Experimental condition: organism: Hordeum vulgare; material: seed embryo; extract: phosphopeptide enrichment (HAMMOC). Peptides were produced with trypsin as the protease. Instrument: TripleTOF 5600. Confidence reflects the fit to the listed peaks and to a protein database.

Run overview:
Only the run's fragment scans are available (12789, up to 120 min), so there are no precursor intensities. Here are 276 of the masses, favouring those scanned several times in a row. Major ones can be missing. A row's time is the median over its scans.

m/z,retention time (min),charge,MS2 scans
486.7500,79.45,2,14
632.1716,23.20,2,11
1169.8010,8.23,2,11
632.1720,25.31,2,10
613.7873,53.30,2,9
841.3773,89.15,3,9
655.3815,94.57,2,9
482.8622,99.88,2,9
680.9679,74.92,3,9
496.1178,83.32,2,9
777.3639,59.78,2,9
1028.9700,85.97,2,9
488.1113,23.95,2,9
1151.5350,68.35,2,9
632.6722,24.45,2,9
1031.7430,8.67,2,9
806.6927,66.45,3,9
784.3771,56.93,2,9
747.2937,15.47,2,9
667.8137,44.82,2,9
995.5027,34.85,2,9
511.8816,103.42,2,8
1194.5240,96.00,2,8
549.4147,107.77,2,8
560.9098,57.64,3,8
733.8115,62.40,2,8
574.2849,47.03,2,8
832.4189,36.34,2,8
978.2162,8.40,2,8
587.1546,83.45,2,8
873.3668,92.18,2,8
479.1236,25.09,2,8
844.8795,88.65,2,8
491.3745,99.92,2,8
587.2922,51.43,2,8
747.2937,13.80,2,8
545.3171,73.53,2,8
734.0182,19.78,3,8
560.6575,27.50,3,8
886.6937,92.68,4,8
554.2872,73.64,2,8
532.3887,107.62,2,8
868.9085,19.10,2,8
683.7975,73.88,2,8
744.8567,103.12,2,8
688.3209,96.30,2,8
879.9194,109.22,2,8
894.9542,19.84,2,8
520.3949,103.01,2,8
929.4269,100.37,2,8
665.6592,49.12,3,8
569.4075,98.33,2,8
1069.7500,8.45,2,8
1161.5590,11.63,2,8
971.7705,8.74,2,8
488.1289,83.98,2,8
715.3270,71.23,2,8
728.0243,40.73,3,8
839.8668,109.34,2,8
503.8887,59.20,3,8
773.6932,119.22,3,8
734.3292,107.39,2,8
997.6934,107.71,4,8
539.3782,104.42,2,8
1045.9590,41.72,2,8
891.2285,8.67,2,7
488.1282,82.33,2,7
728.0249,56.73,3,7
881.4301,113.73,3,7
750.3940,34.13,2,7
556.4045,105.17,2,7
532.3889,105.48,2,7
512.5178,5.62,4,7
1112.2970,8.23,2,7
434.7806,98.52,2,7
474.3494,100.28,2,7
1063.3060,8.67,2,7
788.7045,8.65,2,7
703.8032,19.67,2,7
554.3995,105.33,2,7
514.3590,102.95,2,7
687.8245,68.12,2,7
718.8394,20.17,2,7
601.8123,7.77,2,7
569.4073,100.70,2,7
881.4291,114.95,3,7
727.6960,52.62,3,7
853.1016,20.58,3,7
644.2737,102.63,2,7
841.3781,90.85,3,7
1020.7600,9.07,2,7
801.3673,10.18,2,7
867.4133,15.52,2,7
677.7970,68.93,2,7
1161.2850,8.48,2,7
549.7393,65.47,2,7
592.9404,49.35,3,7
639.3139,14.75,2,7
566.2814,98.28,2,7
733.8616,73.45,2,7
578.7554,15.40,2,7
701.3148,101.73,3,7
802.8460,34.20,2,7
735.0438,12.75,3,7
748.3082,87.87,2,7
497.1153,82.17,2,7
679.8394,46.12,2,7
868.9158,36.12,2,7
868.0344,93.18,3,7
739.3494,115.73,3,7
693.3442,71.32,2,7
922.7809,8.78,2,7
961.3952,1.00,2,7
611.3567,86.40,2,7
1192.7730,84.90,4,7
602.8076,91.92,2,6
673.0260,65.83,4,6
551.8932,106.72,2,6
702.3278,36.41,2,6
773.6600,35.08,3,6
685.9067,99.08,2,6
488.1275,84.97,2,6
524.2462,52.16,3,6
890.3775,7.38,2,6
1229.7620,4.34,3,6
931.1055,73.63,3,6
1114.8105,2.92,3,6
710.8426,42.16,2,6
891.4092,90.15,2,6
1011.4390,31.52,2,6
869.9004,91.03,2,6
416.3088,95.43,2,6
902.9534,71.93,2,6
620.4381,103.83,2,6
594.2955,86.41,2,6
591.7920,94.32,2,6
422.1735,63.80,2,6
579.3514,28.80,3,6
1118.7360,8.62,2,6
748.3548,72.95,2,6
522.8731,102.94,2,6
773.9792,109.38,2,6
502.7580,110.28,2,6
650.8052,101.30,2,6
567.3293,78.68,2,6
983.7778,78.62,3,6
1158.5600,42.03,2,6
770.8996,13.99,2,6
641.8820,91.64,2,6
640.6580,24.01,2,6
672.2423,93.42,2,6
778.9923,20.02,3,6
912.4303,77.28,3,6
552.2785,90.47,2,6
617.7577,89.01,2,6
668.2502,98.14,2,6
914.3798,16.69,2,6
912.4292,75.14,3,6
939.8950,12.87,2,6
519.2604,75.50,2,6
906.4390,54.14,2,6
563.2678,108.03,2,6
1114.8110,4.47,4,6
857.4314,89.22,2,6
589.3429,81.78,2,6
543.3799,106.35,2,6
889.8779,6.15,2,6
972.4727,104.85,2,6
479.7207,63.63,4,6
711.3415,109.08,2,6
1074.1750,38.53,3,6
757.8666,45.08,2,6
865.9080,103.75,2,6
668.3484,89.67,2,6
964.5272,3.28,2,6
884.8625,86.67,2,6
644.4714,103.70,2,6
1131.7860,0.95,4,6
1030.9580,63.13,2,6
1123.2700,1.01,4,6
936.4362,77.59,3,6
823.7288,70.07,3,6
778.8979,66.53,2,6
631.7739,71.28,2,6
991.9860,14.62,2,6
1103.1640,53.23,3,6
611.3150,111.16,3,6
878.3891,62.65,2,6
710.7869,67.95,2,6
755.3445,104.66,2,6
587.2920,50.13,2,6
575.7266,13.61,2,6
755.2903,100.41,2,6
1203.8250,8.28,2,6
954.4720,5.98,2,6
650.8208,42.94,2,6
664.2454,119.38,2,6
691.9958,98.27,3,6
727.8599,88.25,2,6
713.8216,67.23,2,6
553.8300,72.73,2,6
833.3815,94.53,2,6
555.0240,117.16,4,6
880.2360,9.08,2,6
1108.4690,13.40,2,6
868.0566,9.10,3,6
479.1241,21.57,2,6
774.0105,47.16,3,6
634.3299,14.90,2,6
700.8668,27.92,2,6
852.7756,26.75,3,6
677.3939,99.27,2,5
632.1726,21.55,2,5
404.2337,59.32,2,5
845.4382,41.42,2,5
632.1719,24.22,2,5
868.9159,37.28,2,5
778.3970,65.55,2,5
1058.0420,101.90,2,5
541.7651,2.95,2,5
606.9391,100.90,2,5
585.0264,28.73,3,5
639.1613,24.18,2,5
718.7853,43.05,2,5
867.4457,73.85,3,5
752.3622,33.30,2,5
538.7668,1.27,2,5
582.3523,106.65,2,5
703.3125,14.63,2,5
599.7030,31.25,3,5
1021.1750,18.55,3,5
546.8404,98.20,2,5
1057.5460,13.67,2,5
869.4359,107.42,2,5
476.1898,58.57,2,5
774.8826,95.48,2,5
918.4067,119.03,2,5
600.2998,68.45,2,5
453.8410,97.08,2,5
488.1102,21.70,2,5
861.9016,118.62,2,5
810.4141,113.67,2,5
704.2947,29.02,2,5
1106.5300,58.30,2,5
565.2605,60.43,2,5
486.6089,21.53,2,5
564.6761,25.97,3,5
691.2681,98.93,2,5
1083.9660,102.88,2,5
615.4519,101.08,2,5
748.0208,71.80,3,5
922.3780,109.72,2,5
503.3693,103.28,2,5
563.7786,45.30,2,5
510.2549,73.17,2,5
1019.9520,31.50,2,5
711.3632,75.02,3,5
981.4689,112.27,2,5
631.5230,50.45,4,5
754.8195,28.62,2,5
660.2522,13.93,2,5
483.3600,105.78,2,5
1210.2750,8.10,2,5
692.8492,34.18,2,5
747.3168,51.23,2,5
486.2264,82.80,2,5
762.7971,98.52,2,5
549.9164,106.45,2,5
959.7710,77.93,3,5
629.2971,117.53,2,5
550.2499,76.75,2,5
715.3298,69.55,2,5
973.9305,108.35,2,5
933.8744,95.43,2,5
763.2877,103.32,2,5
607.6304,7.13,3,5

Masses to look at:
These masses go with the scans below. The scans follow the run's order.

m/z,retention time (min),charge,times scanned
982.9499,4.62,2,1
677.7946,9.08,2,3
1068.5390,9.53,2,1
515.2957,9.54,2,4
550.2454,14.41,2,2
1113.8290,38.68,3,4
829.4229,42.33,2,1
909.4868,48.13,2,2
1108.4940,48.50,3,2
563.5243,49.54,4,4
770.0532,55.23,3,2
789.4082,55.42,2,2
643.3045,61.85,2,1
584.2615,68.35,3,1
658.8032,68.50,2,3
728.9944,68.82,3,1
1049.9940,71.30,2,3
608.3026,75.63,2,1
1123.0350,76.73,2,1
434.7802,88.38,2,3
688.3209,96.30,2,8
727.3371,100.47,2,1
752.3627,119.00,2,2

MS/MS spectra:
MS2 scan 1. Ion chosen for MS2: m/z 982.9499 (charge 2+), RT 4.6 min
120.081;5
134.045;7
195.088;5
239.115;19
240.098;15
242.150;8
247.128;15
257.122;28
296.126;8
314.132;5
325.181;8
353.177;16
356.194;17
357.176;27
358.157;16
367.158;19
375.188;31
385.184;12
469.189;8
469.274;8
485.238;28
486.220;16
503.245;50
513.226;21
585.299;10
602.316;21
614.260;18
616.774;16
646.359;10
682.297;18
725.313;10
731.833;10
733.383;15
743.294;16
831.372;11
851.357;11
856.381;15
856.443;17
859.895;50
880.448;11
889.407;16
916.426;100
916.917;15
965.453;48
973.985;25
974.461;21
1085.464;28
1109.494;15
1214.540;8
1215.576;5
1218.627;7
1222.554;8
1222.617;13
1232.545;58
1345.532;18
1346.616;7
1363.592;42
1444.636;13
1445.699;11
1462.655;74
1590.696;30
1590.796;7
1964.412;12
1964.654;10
Top candidate: DPTAQTELDNFMVQQLD
Probability correct: 80%
Not ruled out: DPTAQTEIDNFMVQQLD, 20%
Identified fragments for the first candidate: 120.081 [imm. F], 134.045 [y1], 242.150 [int QL], 247.128 [y2], 257.122 [int QQ], 296.126 [b3-H2O], 314.132 [b3], 356.194 [int VQQ], 357.176 [y3-H2O], 358.157 [y3-NH3], 367.158 [b4-H2O], 375.188 [y3], 469.274 [int VQQL], 485.238 [y4-H2O], 486.220 [y4-NH3], 503.245 [y4], 513.226 [b5], 585.299 [y5-NH3], 602.316 [y5], 725.313 [b7-H2O], 1085.464 [b10], 1109.494 [y9], 1214.540 [b11-H2O], 1222.554 [y10], 1232.545 [b11], 1363.592 [b12], 1444.636 [b13-H2O], 1462.655 [b13], 1590.696 [b14]

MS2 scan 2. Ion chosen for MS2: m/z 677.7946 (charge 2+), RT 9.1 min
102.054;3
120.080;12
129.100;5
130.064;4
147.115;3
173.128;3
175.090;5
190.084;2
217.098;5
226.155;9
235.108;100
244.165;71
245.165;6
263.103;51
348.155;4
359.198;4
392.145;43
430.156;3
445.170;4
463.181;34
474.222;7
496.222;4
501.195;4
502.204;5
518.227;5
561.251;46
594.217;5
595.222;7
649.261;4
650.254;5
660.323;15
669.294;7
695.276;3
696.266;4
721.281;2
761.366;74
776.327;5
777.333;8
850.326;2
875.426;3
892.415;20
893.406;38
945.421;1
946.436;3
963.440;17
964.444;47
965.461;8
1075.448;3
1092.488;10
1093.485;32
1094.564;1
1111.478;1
Top candidate: DFEAMTVSDDPK
Probability correct: 99%
Identified fragments: 102.054 [imm. E], 120.080 [imm. F], 147.115 [y1], 226.155 [y2-H2O], 235.108 [a2], 244.165 [y2], 245.165 [y2 M+1], 263.103 [b2], 348.155 [int FEA], 359.198 [y3], 392.145 [b3], 445.170 [b4-H2O], 463.181 [b4], 474.222 [y4], 561.251 [y5], 594.217 [b5], 660.323 [y6], 669.294 [parent-NH3^2+], 695.276 [b6], 761.366 [y7], 776.327 [b7-H2O], 892.415 [y8], 945.421 [y9-H2O], 946.436 [y9-NH3], 963.440 [y9], 1075.448 [y10-NH3], 1092.488 [y10]

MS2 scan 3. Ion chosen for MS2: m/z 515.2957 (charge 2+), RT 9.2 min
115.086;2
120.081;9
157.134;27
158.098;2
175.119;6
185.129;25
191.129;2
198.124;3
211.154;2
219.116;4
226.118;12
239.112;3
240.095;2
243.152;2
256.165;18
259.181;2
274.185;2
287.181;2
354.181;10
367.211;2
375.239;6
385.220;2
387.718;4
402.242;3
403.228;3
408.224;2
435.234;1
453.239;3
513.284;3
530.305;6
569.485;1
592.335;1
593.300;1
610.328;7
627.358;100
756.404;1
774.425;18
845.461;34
Top candidate: ALAFPQQVR
Probability correct: 99%
Identified fragments: 120.081 [imm. F], 157.134 [a2], 175.119 [y1], 185.129 [b2], 198.124 [int PQ-CO], 226.118 [int PQ], 256.165 [b3], 274.185 [y2], 375.239 [a4], 385.220 [b4-H2O], 387.718 [y6^2+], 402.242 [y3], 403.228 [b4], 513.284 [y4-NH3], 530.305 [y4], 610.328 [b6-H2O], 627.358 [y5], 756.404 [b7], 774.425 [y6], 845.461 [y7]

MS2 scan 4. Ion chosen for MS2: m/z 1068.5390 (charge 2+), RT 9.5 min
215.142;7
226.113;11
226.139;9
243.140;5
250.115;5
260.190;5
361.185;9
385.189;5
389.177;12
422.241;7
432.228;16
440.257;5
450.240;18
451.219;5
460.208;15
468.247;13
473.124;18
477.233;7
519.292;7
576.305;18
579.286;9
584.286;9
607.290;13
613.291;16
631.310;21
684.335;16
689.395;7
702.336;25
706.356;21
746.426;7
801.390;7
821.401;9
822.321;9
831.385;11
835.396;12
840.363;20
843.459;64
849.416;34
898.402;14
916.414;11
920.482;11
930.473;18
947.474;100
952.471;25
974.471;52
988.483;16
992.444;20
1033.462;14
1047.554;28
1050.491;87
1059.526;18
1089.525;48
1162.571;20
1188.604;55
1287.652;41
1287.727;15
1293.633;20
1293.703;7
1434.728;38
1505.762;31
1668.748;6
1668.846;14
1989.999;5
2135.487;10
Top candidate: ELPGAYAFVVDMPGLGSGDIK
Probability correct: 99%
Identified fragments: 215.142 [a2], 450.240 [b5-H2O], 468.247 [b5], 576.305 [y6], 607.290 [int PGAYAF], 613.291 [b6-H2O], 631.310 [b6], 684.335 [b7-H2O], 689.395 [y7], 702.336 [b7], 843.459 [y9], 849.416 [b8], 930.473 [b9-H2O], 947.474 [y19^2+], 1047.554 [b10], 1059.526 [parent-H2O^2+], 1089.525 [y11], 1162.571 [b11], 1188.604 [y12], 1287.652 [y13], 1293.633 [b12], 1434.728 [y14], 1505.762 [y15], 1668.846 [y16], 1989.999 [b20]

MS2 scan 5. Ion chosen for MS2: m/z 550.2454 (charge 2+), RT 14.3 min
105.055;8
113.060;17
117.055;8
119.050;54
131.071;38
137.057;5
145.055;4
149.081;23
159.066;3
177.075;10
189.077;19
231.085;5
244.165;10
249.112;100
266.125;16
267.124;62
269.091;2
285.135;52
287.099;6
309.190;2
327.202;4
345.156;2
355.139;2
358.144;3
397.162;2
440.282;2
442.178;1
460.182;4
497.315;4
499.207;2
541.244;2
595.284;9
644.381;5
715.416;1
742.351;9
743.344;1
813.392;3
Top candidate: DGNAFGLT[Phospho]PK
Probability correct: 90%
Identified fragments: 244.165 [y2], 269.091 [b3-H2O], 287.099 [b3], 327.202 [y3-H3PO4], 440.282 [y4-H3PO4], 497.315 [y5-H3PO4], 541.244 [parent-H2O^2+], 595.284 [y5], 644.381 [y6-H3PO4], 715.416 [y7-H3PO4], 742.351 [y6], 813.392 [y7]

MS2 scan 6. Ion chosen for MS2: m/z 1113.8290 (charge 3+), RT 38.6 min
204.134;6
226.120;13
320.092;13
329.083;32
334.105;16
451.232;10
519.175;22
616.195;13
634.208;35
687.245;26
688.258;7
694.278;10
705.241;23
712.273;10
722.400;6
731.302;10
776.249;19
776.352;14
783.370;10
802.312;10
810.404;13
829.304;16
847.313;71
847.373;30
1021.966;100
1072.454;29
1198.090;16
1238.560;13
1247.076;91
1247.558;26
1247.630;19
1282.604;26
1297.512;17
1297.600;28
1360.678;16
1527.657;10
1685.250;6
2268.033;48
Top candidate: AM[Oxidation]DGQDAAAPQPGAPPHPSS[Phospho]PLTQQAM[Oxidation]ELEGK
Probability correct: 75%
Not ruled out: AM[Oxidation]DGQDAAAPQPGAPPHPS[Phospho]SPLTQQAM[Oxidation]ELEGK, 15%
Identified fragments for the first candidate: 204.134 [y2], 226.120 [int PQ], 320.092 [int M[Oxidation]DG], 334.105 [b3], 451.232 [int PQPGA], 616.195 [b6-H2O], 634.208 [b6], 687.245 [b7-H2O], 705.241 [b7], 776.352 [y7-NH3], 829.304 [b9-H2O], 847.313 [b9], 847.373 [y15-H2O^2+], 1021.966 [y18^2+], 1072.454 [b11], 1198.090 [y23-H3PO4^2+], 1238.560 [y23-NH3^2+], 1247.076 [y23^2+], 1282.604 [y24^2+], 1360.678 [y12], 1527.657 [y13], 2268.033 [y21]

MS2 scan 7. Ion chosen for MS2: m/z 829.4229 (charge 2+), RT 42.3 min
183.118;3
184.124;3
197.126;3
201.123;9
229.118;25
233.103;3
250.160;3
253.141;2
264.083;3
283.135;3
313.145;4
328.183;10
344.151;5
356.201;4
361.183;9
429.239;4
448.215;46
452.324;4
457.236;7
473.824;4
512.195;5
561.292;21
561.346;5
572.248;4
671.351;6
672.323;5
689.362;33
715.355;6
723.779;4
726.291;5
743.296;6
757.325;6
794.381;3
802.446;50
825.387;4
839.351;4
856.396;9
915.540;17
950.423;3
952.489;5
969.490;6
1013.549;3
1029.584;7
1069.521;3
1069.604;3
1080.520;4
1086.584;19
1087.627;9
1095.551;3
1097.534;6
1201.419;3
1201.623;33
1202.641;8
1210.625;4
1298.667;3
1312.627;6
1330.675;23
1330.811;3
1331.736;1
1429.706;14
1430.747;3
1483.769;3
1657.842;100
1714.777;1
Top candidate: VEVEDGNILQISGER
Probability correct: 99%
Identified fragments: 201.123 [a2], 229.118 [b2], 328.183 [b3], 344.151 [y3-NH3], 361.183 [y3], 448.215 [y4], 457.236 [b4], 561.292 [y5], 572.248 [b5], 671.351 [y6-H2O], 672.323 [y6-NH3], 689.362 [y6], 715.355 [y13^2+], 726.291 [b7-NH3], 802.446 [y7], 856.396 [b8], 915.540 [y8], 969.490 [b9], 1029.584 [y9], 1080.520 [b10-NH3], 1086.584 [y10], 1097.534 [b10], 1201.623 [y11], 1210.625 [b11], 1312.627 [y12-H2O], 1330.675 [y12], 1429.706 [y13], 1657.842 [parent]

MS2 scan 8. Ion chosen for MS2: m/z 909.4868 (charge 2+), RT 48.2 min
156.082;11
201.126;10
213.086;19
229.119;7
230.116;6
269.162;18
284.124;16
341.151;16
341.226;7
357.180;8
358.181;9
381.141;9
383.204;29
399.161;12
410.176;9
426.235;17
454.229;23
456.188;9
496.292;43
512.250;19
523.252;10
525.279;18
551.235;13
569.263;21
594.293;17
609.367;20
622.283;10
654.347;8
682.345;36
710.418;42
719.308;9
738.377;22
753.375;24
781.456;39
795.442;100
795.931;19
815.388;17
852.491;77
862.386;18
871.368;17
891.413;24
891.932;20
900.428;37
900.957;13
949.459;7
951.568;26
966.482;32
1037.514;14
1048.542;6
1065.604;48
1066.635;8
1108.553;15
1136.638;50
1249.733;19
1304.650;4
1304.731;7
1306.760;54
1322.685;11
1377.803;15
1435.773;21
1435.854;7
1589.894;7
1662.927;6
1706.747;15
Top candidate: DLPDAGLANVAATLINLH
Probability correct: 99%
Identified fragments: 201.126 [a2], 213.086 [int PD], 229.119 [b2], 269.162 [y2], 284.124 [int PDA], 357.180 [int DAGL], 383.204 [y3], 454.229 [int PDAGL], 496.292 [y4], 551.235 [b6-H2O], 569.263 [b6], 609.367 [y5], 654.347 [a7], 682.345 [b7], 710.418 [y6], 753.375 [b8], 781.456 [y7], 795.442 [y16^2+], 852.491 [y8], 949.459 [b10-NH3], 951.568 [y9], 966.482 [b10], 1037.514 [b11], 1065.604 [y10], 1108.553 [b12], 1136.638 [y11], 1249.733 [y12], 1306.760 [y13], 1322.685 [b14], 1377.803 [y14], 1435.773 [b15], 1589.894 [y16], 1662.927 [b17]

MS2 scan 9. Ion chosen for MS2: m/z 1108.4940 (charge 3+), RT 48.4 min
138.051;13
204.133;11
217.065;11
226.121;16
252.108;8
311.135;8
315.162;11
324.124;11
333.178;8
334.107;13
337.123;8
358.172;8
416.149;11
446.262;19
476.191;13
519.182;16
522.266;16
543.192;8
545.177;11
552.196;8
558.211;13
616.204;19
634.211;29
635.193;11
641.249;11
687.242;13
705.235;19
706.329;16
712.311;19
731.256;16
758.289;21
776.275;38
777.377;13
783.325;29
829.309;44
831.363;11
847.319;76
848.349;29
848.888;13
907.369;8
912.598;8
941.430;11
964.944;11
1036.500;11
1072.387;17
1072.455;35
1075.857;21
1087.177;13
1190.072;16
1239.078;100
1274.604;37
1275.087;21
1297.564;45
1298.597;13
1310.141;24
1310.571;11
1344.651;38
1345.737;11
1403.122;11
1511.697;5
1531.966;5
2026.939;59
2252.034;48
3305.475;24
Top candidate: AM[Oxidation]DGQDAAAPQPGAPPHPSSPLT[Phospho]QQAMELEGK
Probability correct: 65%
Not ruled out: AM[Oxidation]DGQDAAAPQPGAPPHPSS[Phospho]PLTQQAMELEGK, 20%; another sequence or form, 15%
Identified fragments for the first candidate: 204.133 [y2], 226.121 [int PQ], 315.162 [y3-H2O], 333.178 [y3], 334.107 [b3], 446.262 [y4], 519.182 [b5], 616.204 [b6-H2O], 634.211 [b6], 641.249 [b7-CH4SO], 687.242 [b7-H2O], 758.289 [b8-H2O], 776.275 [b8], 777.377 [y7], 783.325 [b9-CH4SO], 829.309 [b9-H2O], 847.319 [b9], 941.430 [b20-H2O^2+], 1072.455 [b11], 1075.857 [parent-H3PO4^3+], 1190.072 [y23-H3PO4^2+], 1239.078 [y23^2+], 1274.604 [y24^2+], 1297.564 [b14], 1310.141 [y25^2+], 1310.571 [y11-NH3], 1403.122 [y27^2+], 1511.697 [y13], 2026.939 [y18], 2252.034 [y21]

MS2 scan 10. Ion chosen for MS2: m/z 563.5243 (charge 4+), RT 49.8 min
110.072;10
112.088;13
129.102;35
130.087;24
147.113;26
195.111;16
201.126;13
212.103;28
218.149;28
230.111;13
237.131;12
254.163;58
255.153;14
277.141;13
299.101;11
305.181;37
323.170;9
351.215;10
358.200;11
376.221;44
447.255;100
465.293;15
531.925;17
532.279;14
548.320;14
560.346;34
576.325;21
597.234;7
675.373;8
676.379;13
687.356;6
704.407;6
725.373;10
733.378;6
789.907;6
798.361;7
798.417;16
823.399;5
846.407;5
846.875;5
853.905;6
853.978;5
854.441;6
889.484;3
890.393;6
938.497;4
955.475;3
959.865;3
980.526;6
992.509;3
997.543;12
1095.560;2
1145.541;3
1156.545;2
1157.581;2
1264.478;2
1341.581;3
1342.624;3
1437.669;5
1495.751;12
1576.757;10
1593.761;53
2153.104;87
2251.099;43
Top candidate: RPPPQQHRPS[Phospho]GGGSGDLAASAK
Probability correct: 50%
Not ruled out: RPPPQQHRPSGGGS[Phospho]GDLAASAK, 50%
Identified fragments for the first candidate: 110.072 [imm. H], 112.088 [imm. R-NH3], 129.102 [y1-H2O], 130.087 [y1-NH3], 147.113 [y1], 195.111 [int PP], 201.126 [y2-NH3], 218.149 [y2], 237.131 [b2-NH3], 254.163 [b2], 305.181 [y3], 323.170 [int PPQ], 351.215 [b3], 376.221 [y4], 447.255 [y5], 560.346 [y6], 576.325 [b5], 675.373 [y7], 687.356 [b6-NH3], 725.373 [y16-H3PO4^2+], 980.526 [b8-NH3], 997.543 [b8], 1156.545 [y14-H3PO4], 1593.761 [b16-H3PO4]

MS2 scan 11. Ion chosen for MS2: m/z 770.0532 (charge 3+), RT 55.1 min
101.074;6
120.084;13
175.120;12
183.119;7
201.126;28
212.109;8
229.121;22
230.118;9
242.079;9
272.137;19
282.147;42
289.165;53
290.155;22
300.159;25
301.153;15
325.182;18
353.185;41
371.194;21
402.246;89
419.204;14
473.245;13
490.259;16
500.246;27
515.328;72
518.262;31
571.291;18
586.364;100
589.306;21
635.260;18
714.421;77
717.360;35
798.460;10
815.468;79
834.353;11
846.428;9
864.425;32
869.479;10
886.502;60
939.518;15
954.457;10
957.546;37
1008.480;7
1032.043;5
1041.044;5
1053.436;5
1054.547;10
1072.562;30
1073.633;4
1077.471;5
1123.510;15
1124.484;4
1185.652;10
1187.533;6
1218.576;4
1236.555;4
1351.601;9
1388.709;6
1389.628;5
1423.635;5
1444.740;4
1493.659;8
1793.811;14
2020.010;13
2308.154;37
Top candidate: EVAAFAQFGSDLDAATQALLNR
Probability correct: 99%
Identified fragments: 175.120 [y1], 201.126 [a2], 229.121 [b2], 272.137 [y2-NH3], 282.147 [b3-H2O], 289.165 [y2], 300.159 [b3], 301.153 [int ATQ], 353.185 [b4-H2O], 371.194 [b4], 402.246 [y3], 500.246 [b5-H2O], 515.328 [y4], 518.262 [b5], 571.291 [b6-H2O], 586.364 [y5], 589.306 [b6], 714.421 [y6], 717.360 [b7], 798.460 [y7-NH3], 815.468 [y7], 846.428 [b8-H2O], 864.425 [b8], 869.479 [y8-NH3], 886.502 [y8], 957.546 [y9], 1008.480 [b10], 1054.547 [y10-H2O], 1072.562 [y10], 1123.510 [b11], 1185.652 [y11], 1218.576 [b12-H2O], 1351.601 [b13], 1444.740 [y14], 1793.811 [b18], 2020.010 [b20], 2308.154 [parent]

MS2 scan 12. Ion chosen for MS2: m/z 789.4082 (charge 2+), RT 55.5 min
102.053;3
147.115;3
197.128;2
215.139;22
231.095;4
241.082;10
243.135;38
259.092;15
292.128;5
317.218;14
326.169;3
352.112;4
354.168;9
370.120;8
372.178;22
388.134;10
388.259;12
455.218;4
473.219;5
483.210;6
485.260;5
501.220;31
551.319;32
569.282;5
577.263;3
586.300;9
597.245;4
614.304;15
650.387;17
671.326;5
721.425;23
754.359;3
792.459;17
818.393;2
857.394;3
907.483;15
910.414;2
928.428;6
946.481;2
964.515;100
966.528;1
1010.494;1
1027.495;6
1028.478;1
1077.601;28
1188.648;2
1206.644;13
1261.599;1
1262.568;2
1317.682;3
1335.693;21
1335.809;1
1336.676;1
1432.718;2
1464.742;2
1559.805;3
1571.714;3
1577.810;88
Top candidate: IEEELGDAAVYAGLK
Probability correct: 99%
Identified fragments: 147.115 [y1], 215.139 [a2], 241.082 [int EE-H2O], 243.135 [b2], 259.092 [int EE], 292.128 [int YAG], 317.218 [y3], 354.168 [b3-H2O], 372.178 [b3], 388.134 [int EEE], 388.259 [y4], 483.210 [b4-H2O], 501.220 [b4], 551.319 [y5], 614.304 [b5], 650.387 [y6], 671.326 [b6], 721.425 [y7], 792.459 [y8], 857.394 [b8], 907.483 [y9], 910.414 [b9-H2O], 928.428 [b9], 964.515 [y10], 1027.495 [b10], 1077.601 [y11], 1206.644 [y12], 1261.599 [b12], 1317.682 [y13-H2O], 1335.693 [y13], 1464.742 [y14], 1577.810 [parent]

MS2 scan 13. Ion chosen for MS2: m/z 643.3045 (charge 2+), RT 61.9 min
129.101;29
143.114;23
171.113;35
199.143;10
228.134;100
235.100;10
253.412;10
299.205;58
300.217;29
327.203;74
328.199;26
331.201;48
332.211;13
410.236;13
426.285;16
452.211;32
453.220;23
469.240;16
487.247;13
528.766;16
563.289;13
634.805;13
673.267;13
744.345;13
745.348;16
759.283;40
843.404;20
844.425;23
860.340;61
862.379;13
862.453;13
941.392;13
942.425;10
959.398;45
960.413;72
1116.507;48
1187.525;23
Top candidate: VAGVVTSSSS[Phospho]PSK
Probability correct: 70%
Not ruled out: VAGVVTSSS[Phospho]SPSK, 20%
Identified fragments for the first candidate: 129.101 [y1-H2O], 171.113 [b2], 199.143 [int VV], 228.134 [b3], 299.205 [a4], 327.203 [b4], 331.201 [y3], 487.247 [y5-H3PO4], 759.283 [y7], 860.340 [y8], 941.392 [y9-H2O], 959.398 [y9]

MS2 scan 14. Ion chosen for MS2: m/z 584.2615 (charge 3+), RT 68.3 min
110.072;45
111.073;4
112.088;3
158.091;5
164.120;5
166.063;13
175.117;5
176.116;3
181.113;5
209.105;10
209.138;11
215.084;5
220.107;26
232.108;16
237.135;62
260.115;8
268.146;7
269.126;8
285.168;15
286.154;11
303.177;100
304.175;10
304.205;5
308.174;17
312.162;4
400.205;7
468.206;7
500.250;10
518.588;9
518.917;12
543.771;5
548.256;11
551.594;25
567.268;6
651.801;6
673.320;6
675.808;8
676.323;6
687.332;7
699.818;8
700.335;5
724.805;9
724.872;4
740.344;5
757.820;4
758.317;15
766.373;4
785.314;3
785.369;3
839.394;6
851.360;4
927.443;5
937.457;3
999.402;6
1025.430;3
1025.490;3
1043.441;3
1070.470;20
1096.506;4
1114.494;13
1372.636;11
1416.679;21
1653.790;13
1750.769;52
Top candidate: VHAC[Carbamidomethyl]VGGTS[Phospho]VREDQR
Probability correct: 70%
Not ruled out: VHAC[Carbamidomethyl]VGGT[Phospho]SVREDQR, 25%
Identified fragments for the first candidate: 110.072 [imm. H], 112.088 [imm. R-NH3], 158.091 [y1-NH3], 175.117 [y1], 209.105 [int HA], 209.138 [a2], 237.135 [b2], 285.168 [y2-H2O], 286.154 [y2-NH3], 303.177 [y2], 308.174 [b3], 468.206 [b4], 500.250 [int VRED], 543.771 [y10-H3PO4^2+], 551.594 [parent-H3PO4^3+], 567.268 [b5], 673.320 [y12-H3PO4^2+], 675.808 [b13-H3PO4^2+], 724.805 [b13^2+], 757.820 [y13^2+], 1070.470 [y8], 1416.679 [y13-H3PO4], 1750.769 [parent]

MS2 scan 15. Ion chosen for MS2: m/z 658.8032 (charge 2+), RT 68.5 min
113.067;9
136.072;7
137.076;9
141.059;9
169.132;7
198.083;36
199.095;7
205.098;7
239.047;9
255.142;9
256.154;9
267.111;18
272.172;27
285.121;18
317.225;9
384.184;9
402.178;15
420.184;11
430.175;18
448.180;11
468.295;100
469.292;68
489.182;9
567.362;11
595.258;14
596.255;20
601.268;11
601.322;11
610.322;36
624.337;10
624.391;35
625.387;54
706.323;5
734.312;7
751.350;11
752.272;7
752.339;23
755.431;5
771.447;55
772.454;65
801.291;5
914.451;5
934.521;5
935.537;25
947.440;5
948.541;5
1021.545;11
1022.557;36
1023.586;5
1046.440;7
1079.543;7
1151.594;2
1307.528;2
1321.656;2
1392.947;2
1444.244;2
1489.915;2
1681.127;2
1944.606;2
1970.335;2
Top candidate: S[Phospho]AGSYFGVPVPR
Probability correct: 99%
Identified fragments: 239.047 [b2], 255.142 [y2-NH3], 272.172 [y2], 285.121 [b4-H3PO4], 448.180 [b5-H3PO4], 468.295 [y4], 567.362 [y5], 595.258 [b6-H3PO4], 624.391 [y6], 751.350 [b8-H3PO4], 771.447 [y7], 934.521 [y8], 1021.545 [y9]

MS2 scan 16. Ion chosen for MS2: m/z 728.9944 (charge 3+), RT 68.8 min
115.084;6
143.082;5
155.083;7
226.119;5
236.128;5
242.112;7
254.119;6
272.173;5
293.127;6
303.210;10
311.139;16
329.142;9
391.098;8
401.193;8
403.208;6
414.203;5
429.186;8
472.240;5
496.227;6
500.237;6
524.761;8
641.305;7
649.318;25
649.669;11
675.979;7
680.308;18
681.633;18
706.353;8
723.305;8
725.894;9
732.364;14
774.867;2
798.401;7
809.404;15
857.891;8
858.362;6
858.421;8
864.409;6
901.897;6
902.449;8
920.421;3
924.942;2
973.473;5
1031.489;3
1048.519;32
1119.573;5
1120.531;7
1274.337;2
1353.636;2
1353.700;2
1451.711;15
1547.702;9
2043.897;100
Top candidate: AAPGSSPS[Phospho]PPHAPSSAGSSGDRK
Probability correct: 70%
Not ruled out: AAPGSS[Phospho]PSPPHAPSSAGSSGDRK, 15%; another sequence or form, 15%
Identified fragments for the first candidate: 115.084 [a2], 143.082 [b2], 226.119 [int APG], 242.112 [int PGS], 303.210 [y2], 403.208 [int PPHA], 524.761 [y11^2+], 649.318 [y6], 681.633 [y21^3+], 706.353 [y7], 723.305 [parent-NH3^3+], 857.891 [y17^2+], 864.409 [y9], 1031.489 [y11-NH3], 1048.519 [y11], 1353.636 [y14]

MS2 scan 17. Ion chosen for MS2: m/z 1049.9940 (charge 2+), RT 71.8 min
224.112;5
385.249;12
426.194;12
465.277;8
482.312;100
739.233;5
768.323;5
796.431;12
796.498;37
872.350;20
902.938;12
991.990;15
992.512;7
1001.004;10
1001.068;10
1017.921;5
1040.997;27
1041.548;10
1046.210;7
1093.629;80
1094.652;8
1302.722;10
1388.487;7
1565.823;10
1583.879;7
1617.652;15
Top candidate: NSSFGSTS[Phospho]SAPSLSNLPPIR
Probability correct: 20%
Not ruled out: NSSFGSTSS[Phospho]APSLSNLPPIR, 15%; NSSFGS[Phospho]TSSAPSLSNLPPIR, 10%; NSSFGST[Phospho]SSAPSLSNLPPIR, 10%; another sequence or form, 45%
Identified fragments for the first candidate: 385.249 [y3], 465.277 [y4-NH3], 482.312 [y4], 1001.004 [parent-H3PO4^2+], 1040.997 [parent-H2O^2+], 1093.629 [y10], 1565.823 [y16-H3PO4], 1617.652 [b16]

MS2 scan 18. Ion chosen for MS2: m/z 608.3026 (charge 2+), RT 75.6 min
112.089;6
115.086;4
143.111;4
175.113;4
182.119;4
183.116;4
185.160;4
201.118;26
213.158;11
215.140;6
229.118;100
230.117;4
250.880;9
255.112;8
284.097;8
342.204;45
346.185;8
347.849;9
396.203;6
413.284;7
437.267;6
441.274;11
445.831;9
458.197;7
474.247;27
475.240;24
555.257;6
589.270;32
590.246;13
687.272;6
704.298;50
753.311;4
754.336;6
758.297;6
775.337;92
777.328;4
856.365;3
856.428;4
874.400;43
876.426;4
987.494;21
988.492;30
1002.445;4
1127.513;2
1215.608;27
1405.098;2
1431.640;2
Top candidate: VEIVAN[Deamidated]DQGNR
Probability correct: 95%
Identified fragments: 112.089 [imm. R-NH3], 229.118 [b2], 342.204 [b3], 346.185 [y3], 441.274 [b4], 474.247 [y4], 589.270 [y5], 687.272 [y6-NH3], 704.298 [y6], 758.297 [y7-NH3], 775.337 [y7], 874.400 [y8], 987.494 [y9], 1215.608 [parent]

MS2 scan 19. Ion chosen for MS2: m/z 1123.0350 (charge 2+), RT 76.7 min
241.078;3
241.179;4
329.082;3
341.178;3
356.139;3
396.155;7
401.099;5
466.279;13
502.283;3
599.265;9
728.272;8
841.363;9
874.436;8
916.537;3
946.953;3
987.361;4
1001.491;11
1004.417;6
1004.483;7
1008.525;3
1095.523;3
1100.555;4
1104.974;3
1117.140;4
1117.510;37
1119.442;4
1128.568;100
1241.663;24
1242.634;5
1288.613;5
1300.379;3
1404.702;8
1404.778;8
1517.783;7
Top candidate: NEPEEELYIPDTVDVVGGNR
Probability correct: 90%
Identified fragments: 502.283 [y5], 728.272 [b6], 841.363 [b7], 1001.491 [y18^2+], 1004.417 [b8], 1117.510 [b9], 1128.568 [y11], 1241.663 [y12], 1404.702 [y13], 1517.783 [y14]

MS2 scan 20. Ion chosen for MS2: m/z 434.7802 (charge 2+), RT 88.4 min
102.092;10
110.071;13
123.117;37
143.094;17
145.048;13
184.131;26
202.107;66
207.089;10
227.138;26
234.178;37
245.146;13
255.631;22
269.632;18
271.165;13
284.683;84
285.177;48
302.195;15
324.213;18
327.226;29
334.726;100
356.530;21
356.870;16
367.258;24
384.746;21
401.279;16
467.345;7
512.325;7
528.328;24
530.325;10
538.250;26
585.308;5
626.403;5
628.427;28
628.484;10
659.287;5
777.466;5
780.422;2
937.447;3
Top candidate: no confident match

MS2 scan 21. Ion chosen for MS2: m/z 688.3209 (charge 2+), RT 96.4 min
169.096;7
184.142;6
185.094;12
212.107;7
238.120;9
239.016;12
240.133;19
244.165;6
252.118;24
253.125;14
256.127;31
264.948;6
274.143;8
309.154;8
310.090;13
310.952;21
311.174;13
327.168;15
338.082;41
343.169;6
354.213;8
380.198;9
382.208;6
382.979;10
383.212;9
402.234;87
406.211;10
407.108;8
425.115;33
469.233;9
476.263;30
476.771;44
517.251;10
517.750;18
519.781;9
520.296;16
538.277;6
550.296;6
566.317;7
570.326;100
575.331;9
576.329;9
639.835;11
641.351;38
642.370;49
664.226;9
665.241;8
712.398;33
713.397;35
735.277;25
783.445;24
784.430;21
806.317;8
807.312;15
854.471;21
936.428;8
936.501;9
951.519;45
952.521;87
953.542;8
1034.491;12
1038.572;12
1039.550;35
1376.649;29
Top candidate: [Acetyl]-AAASPPPS[Phospho]PPHPK
Probability correct: 80%
Not ruled out: [Acetyl]-AAAS[Phospho]PPPSPPHPK, 10%
Identified fragments for the first candidate: 185.094 [b2], 238.120 [b3-H2O], 244.165 [y2], 256.127 [b3], 517.251 [y9^2+], 517.750 [b11-H3PO4^2+], 575.331 [y5], 936.428 [y8], 1034.491 [b11-H3PO4]

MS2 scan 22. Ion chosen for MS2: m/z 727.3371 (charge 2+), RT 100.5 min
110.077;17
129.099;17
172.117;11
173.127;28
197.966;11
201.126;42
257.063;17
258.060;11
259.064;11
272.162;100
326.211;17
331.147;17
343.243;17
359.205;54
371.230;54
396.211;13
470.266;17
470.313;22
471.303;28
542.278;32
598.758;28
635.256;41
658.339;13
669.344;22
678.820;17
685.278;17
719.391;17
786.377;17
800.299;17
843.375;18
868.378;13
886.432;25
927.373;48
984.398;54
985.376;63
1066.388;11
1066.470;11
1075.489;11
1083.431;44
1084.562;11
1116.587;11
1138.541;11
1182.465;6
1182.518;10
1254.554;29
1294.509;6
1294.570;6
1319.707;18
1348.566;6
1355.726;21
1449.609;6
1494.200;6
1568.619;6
Top candidate: SIAVVGGADGTS[Phospho]PSR
Probability correct: 75%
Not ruled out: SIAVVGGADGT[Phospho]SPSR, 15%
Identified fragments for the first candidate: 173.127 [a2], 201.126 [b2], 272.162 [b3], 359.205 [y3], 371.230 [b4], 927.373 [y9], 984.398 [y10], 1083.431 [y11], 1182.518 [y12]

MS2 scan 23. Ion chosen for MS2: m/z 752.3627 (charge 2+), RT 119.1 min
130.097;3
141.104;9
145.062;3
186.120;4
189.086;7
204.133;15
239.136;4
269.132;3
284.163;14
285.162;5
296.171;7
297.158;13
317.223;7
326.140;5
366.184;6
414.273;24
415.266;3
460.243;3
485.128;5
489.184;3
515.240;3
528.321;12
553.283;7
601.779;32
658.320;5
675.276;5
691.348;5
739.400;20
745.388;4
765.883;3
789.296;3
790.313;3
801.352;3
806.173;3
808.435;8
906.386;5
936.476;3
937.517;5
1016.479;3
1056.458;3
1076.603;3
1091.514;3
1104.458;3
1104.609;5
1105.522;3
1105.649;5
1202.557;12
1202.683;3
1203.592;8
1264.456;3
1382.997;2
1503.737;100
Top candidate: TSLPAQS[Phospho]PNNPLGK
Probability correct: 99%
Identified fragments: 189.086 [b2], 204.133 [y2], 284.163 [b3-H2O], 317.223 [y3], 414.273 [y4], 528.321 [y5], 601.779 [y11^2+], 658.320 [y12^2+], 739.400 [y7], 808.435 [y8-H3PO4], 936.476 [y9-H3PO4], 1105.522 [y10], 1202.557 [y11]

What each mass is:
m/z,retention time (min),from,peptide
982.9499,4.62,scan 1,DPTAQTELDNFMVQQLD (I or L uncertain)
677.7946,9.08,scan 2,DFEAMTVSDDPK
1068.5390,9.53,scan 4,ELPGAYAFVVDMPGLGSGDIK
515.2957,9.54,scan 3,ALAFPQQVR
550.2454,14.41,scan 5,DGNAFGLT[Phospho]PK
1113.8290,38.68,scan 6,AM[Oxidation]DGQDAAAPQPGAPPHPSS[Phospho]PLTQQAM[Oxidation]ELEGK (site uncertain)
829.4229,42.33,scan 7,VEVEDGNILQISGER
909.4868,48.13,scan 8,DLPDAGLANVAATLINLH
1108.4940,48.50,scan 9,AM[Oxidation]DGQDAAAPQPGAPPHPSSPLT[Phospho]QQAMELEGK (site uncertain)
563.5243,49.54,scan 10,RPPPQQHRPS[Phospho]GGGSGDLAASAK (site uncertain)
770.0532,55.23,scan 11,EVAAFAQFGSDLDAATQALLNR
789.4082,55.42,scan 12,IEEELGDAAVYAGLK
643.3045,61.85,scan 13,VAGVVTSSSS[Phospho]PSK (site uncertain)
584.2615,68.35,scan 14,VHAC[Carbamidomethyl]VGGTS[Phospho]VREDQR (site uncertain)
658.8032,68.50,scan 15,S[Phospho]AGSYFGVPVPR
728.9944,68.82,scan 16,AAPGSSPS[Phospho]PPHAPSSAGSSGDRK (site uncertain)
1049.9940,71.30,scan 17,NSSFGSTS[Phospho]SAPSLSNLPPIR (only a guess)
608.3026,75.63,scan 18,VEIVAN[Deamidated]DQGNR
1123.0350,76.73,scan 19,NEPEEELYIPDTVDVVGGNR
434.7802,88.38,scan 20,no label
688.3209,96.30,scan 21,[Acetyl]-AAASPPPS[Phospho]PPHPK (site uncertain)
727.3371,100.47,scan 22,SIAVVGGADGTS[Phospho]PSR (site uncertain)
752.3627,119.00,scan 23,TSLPAQS[Phospho]PNNPLGK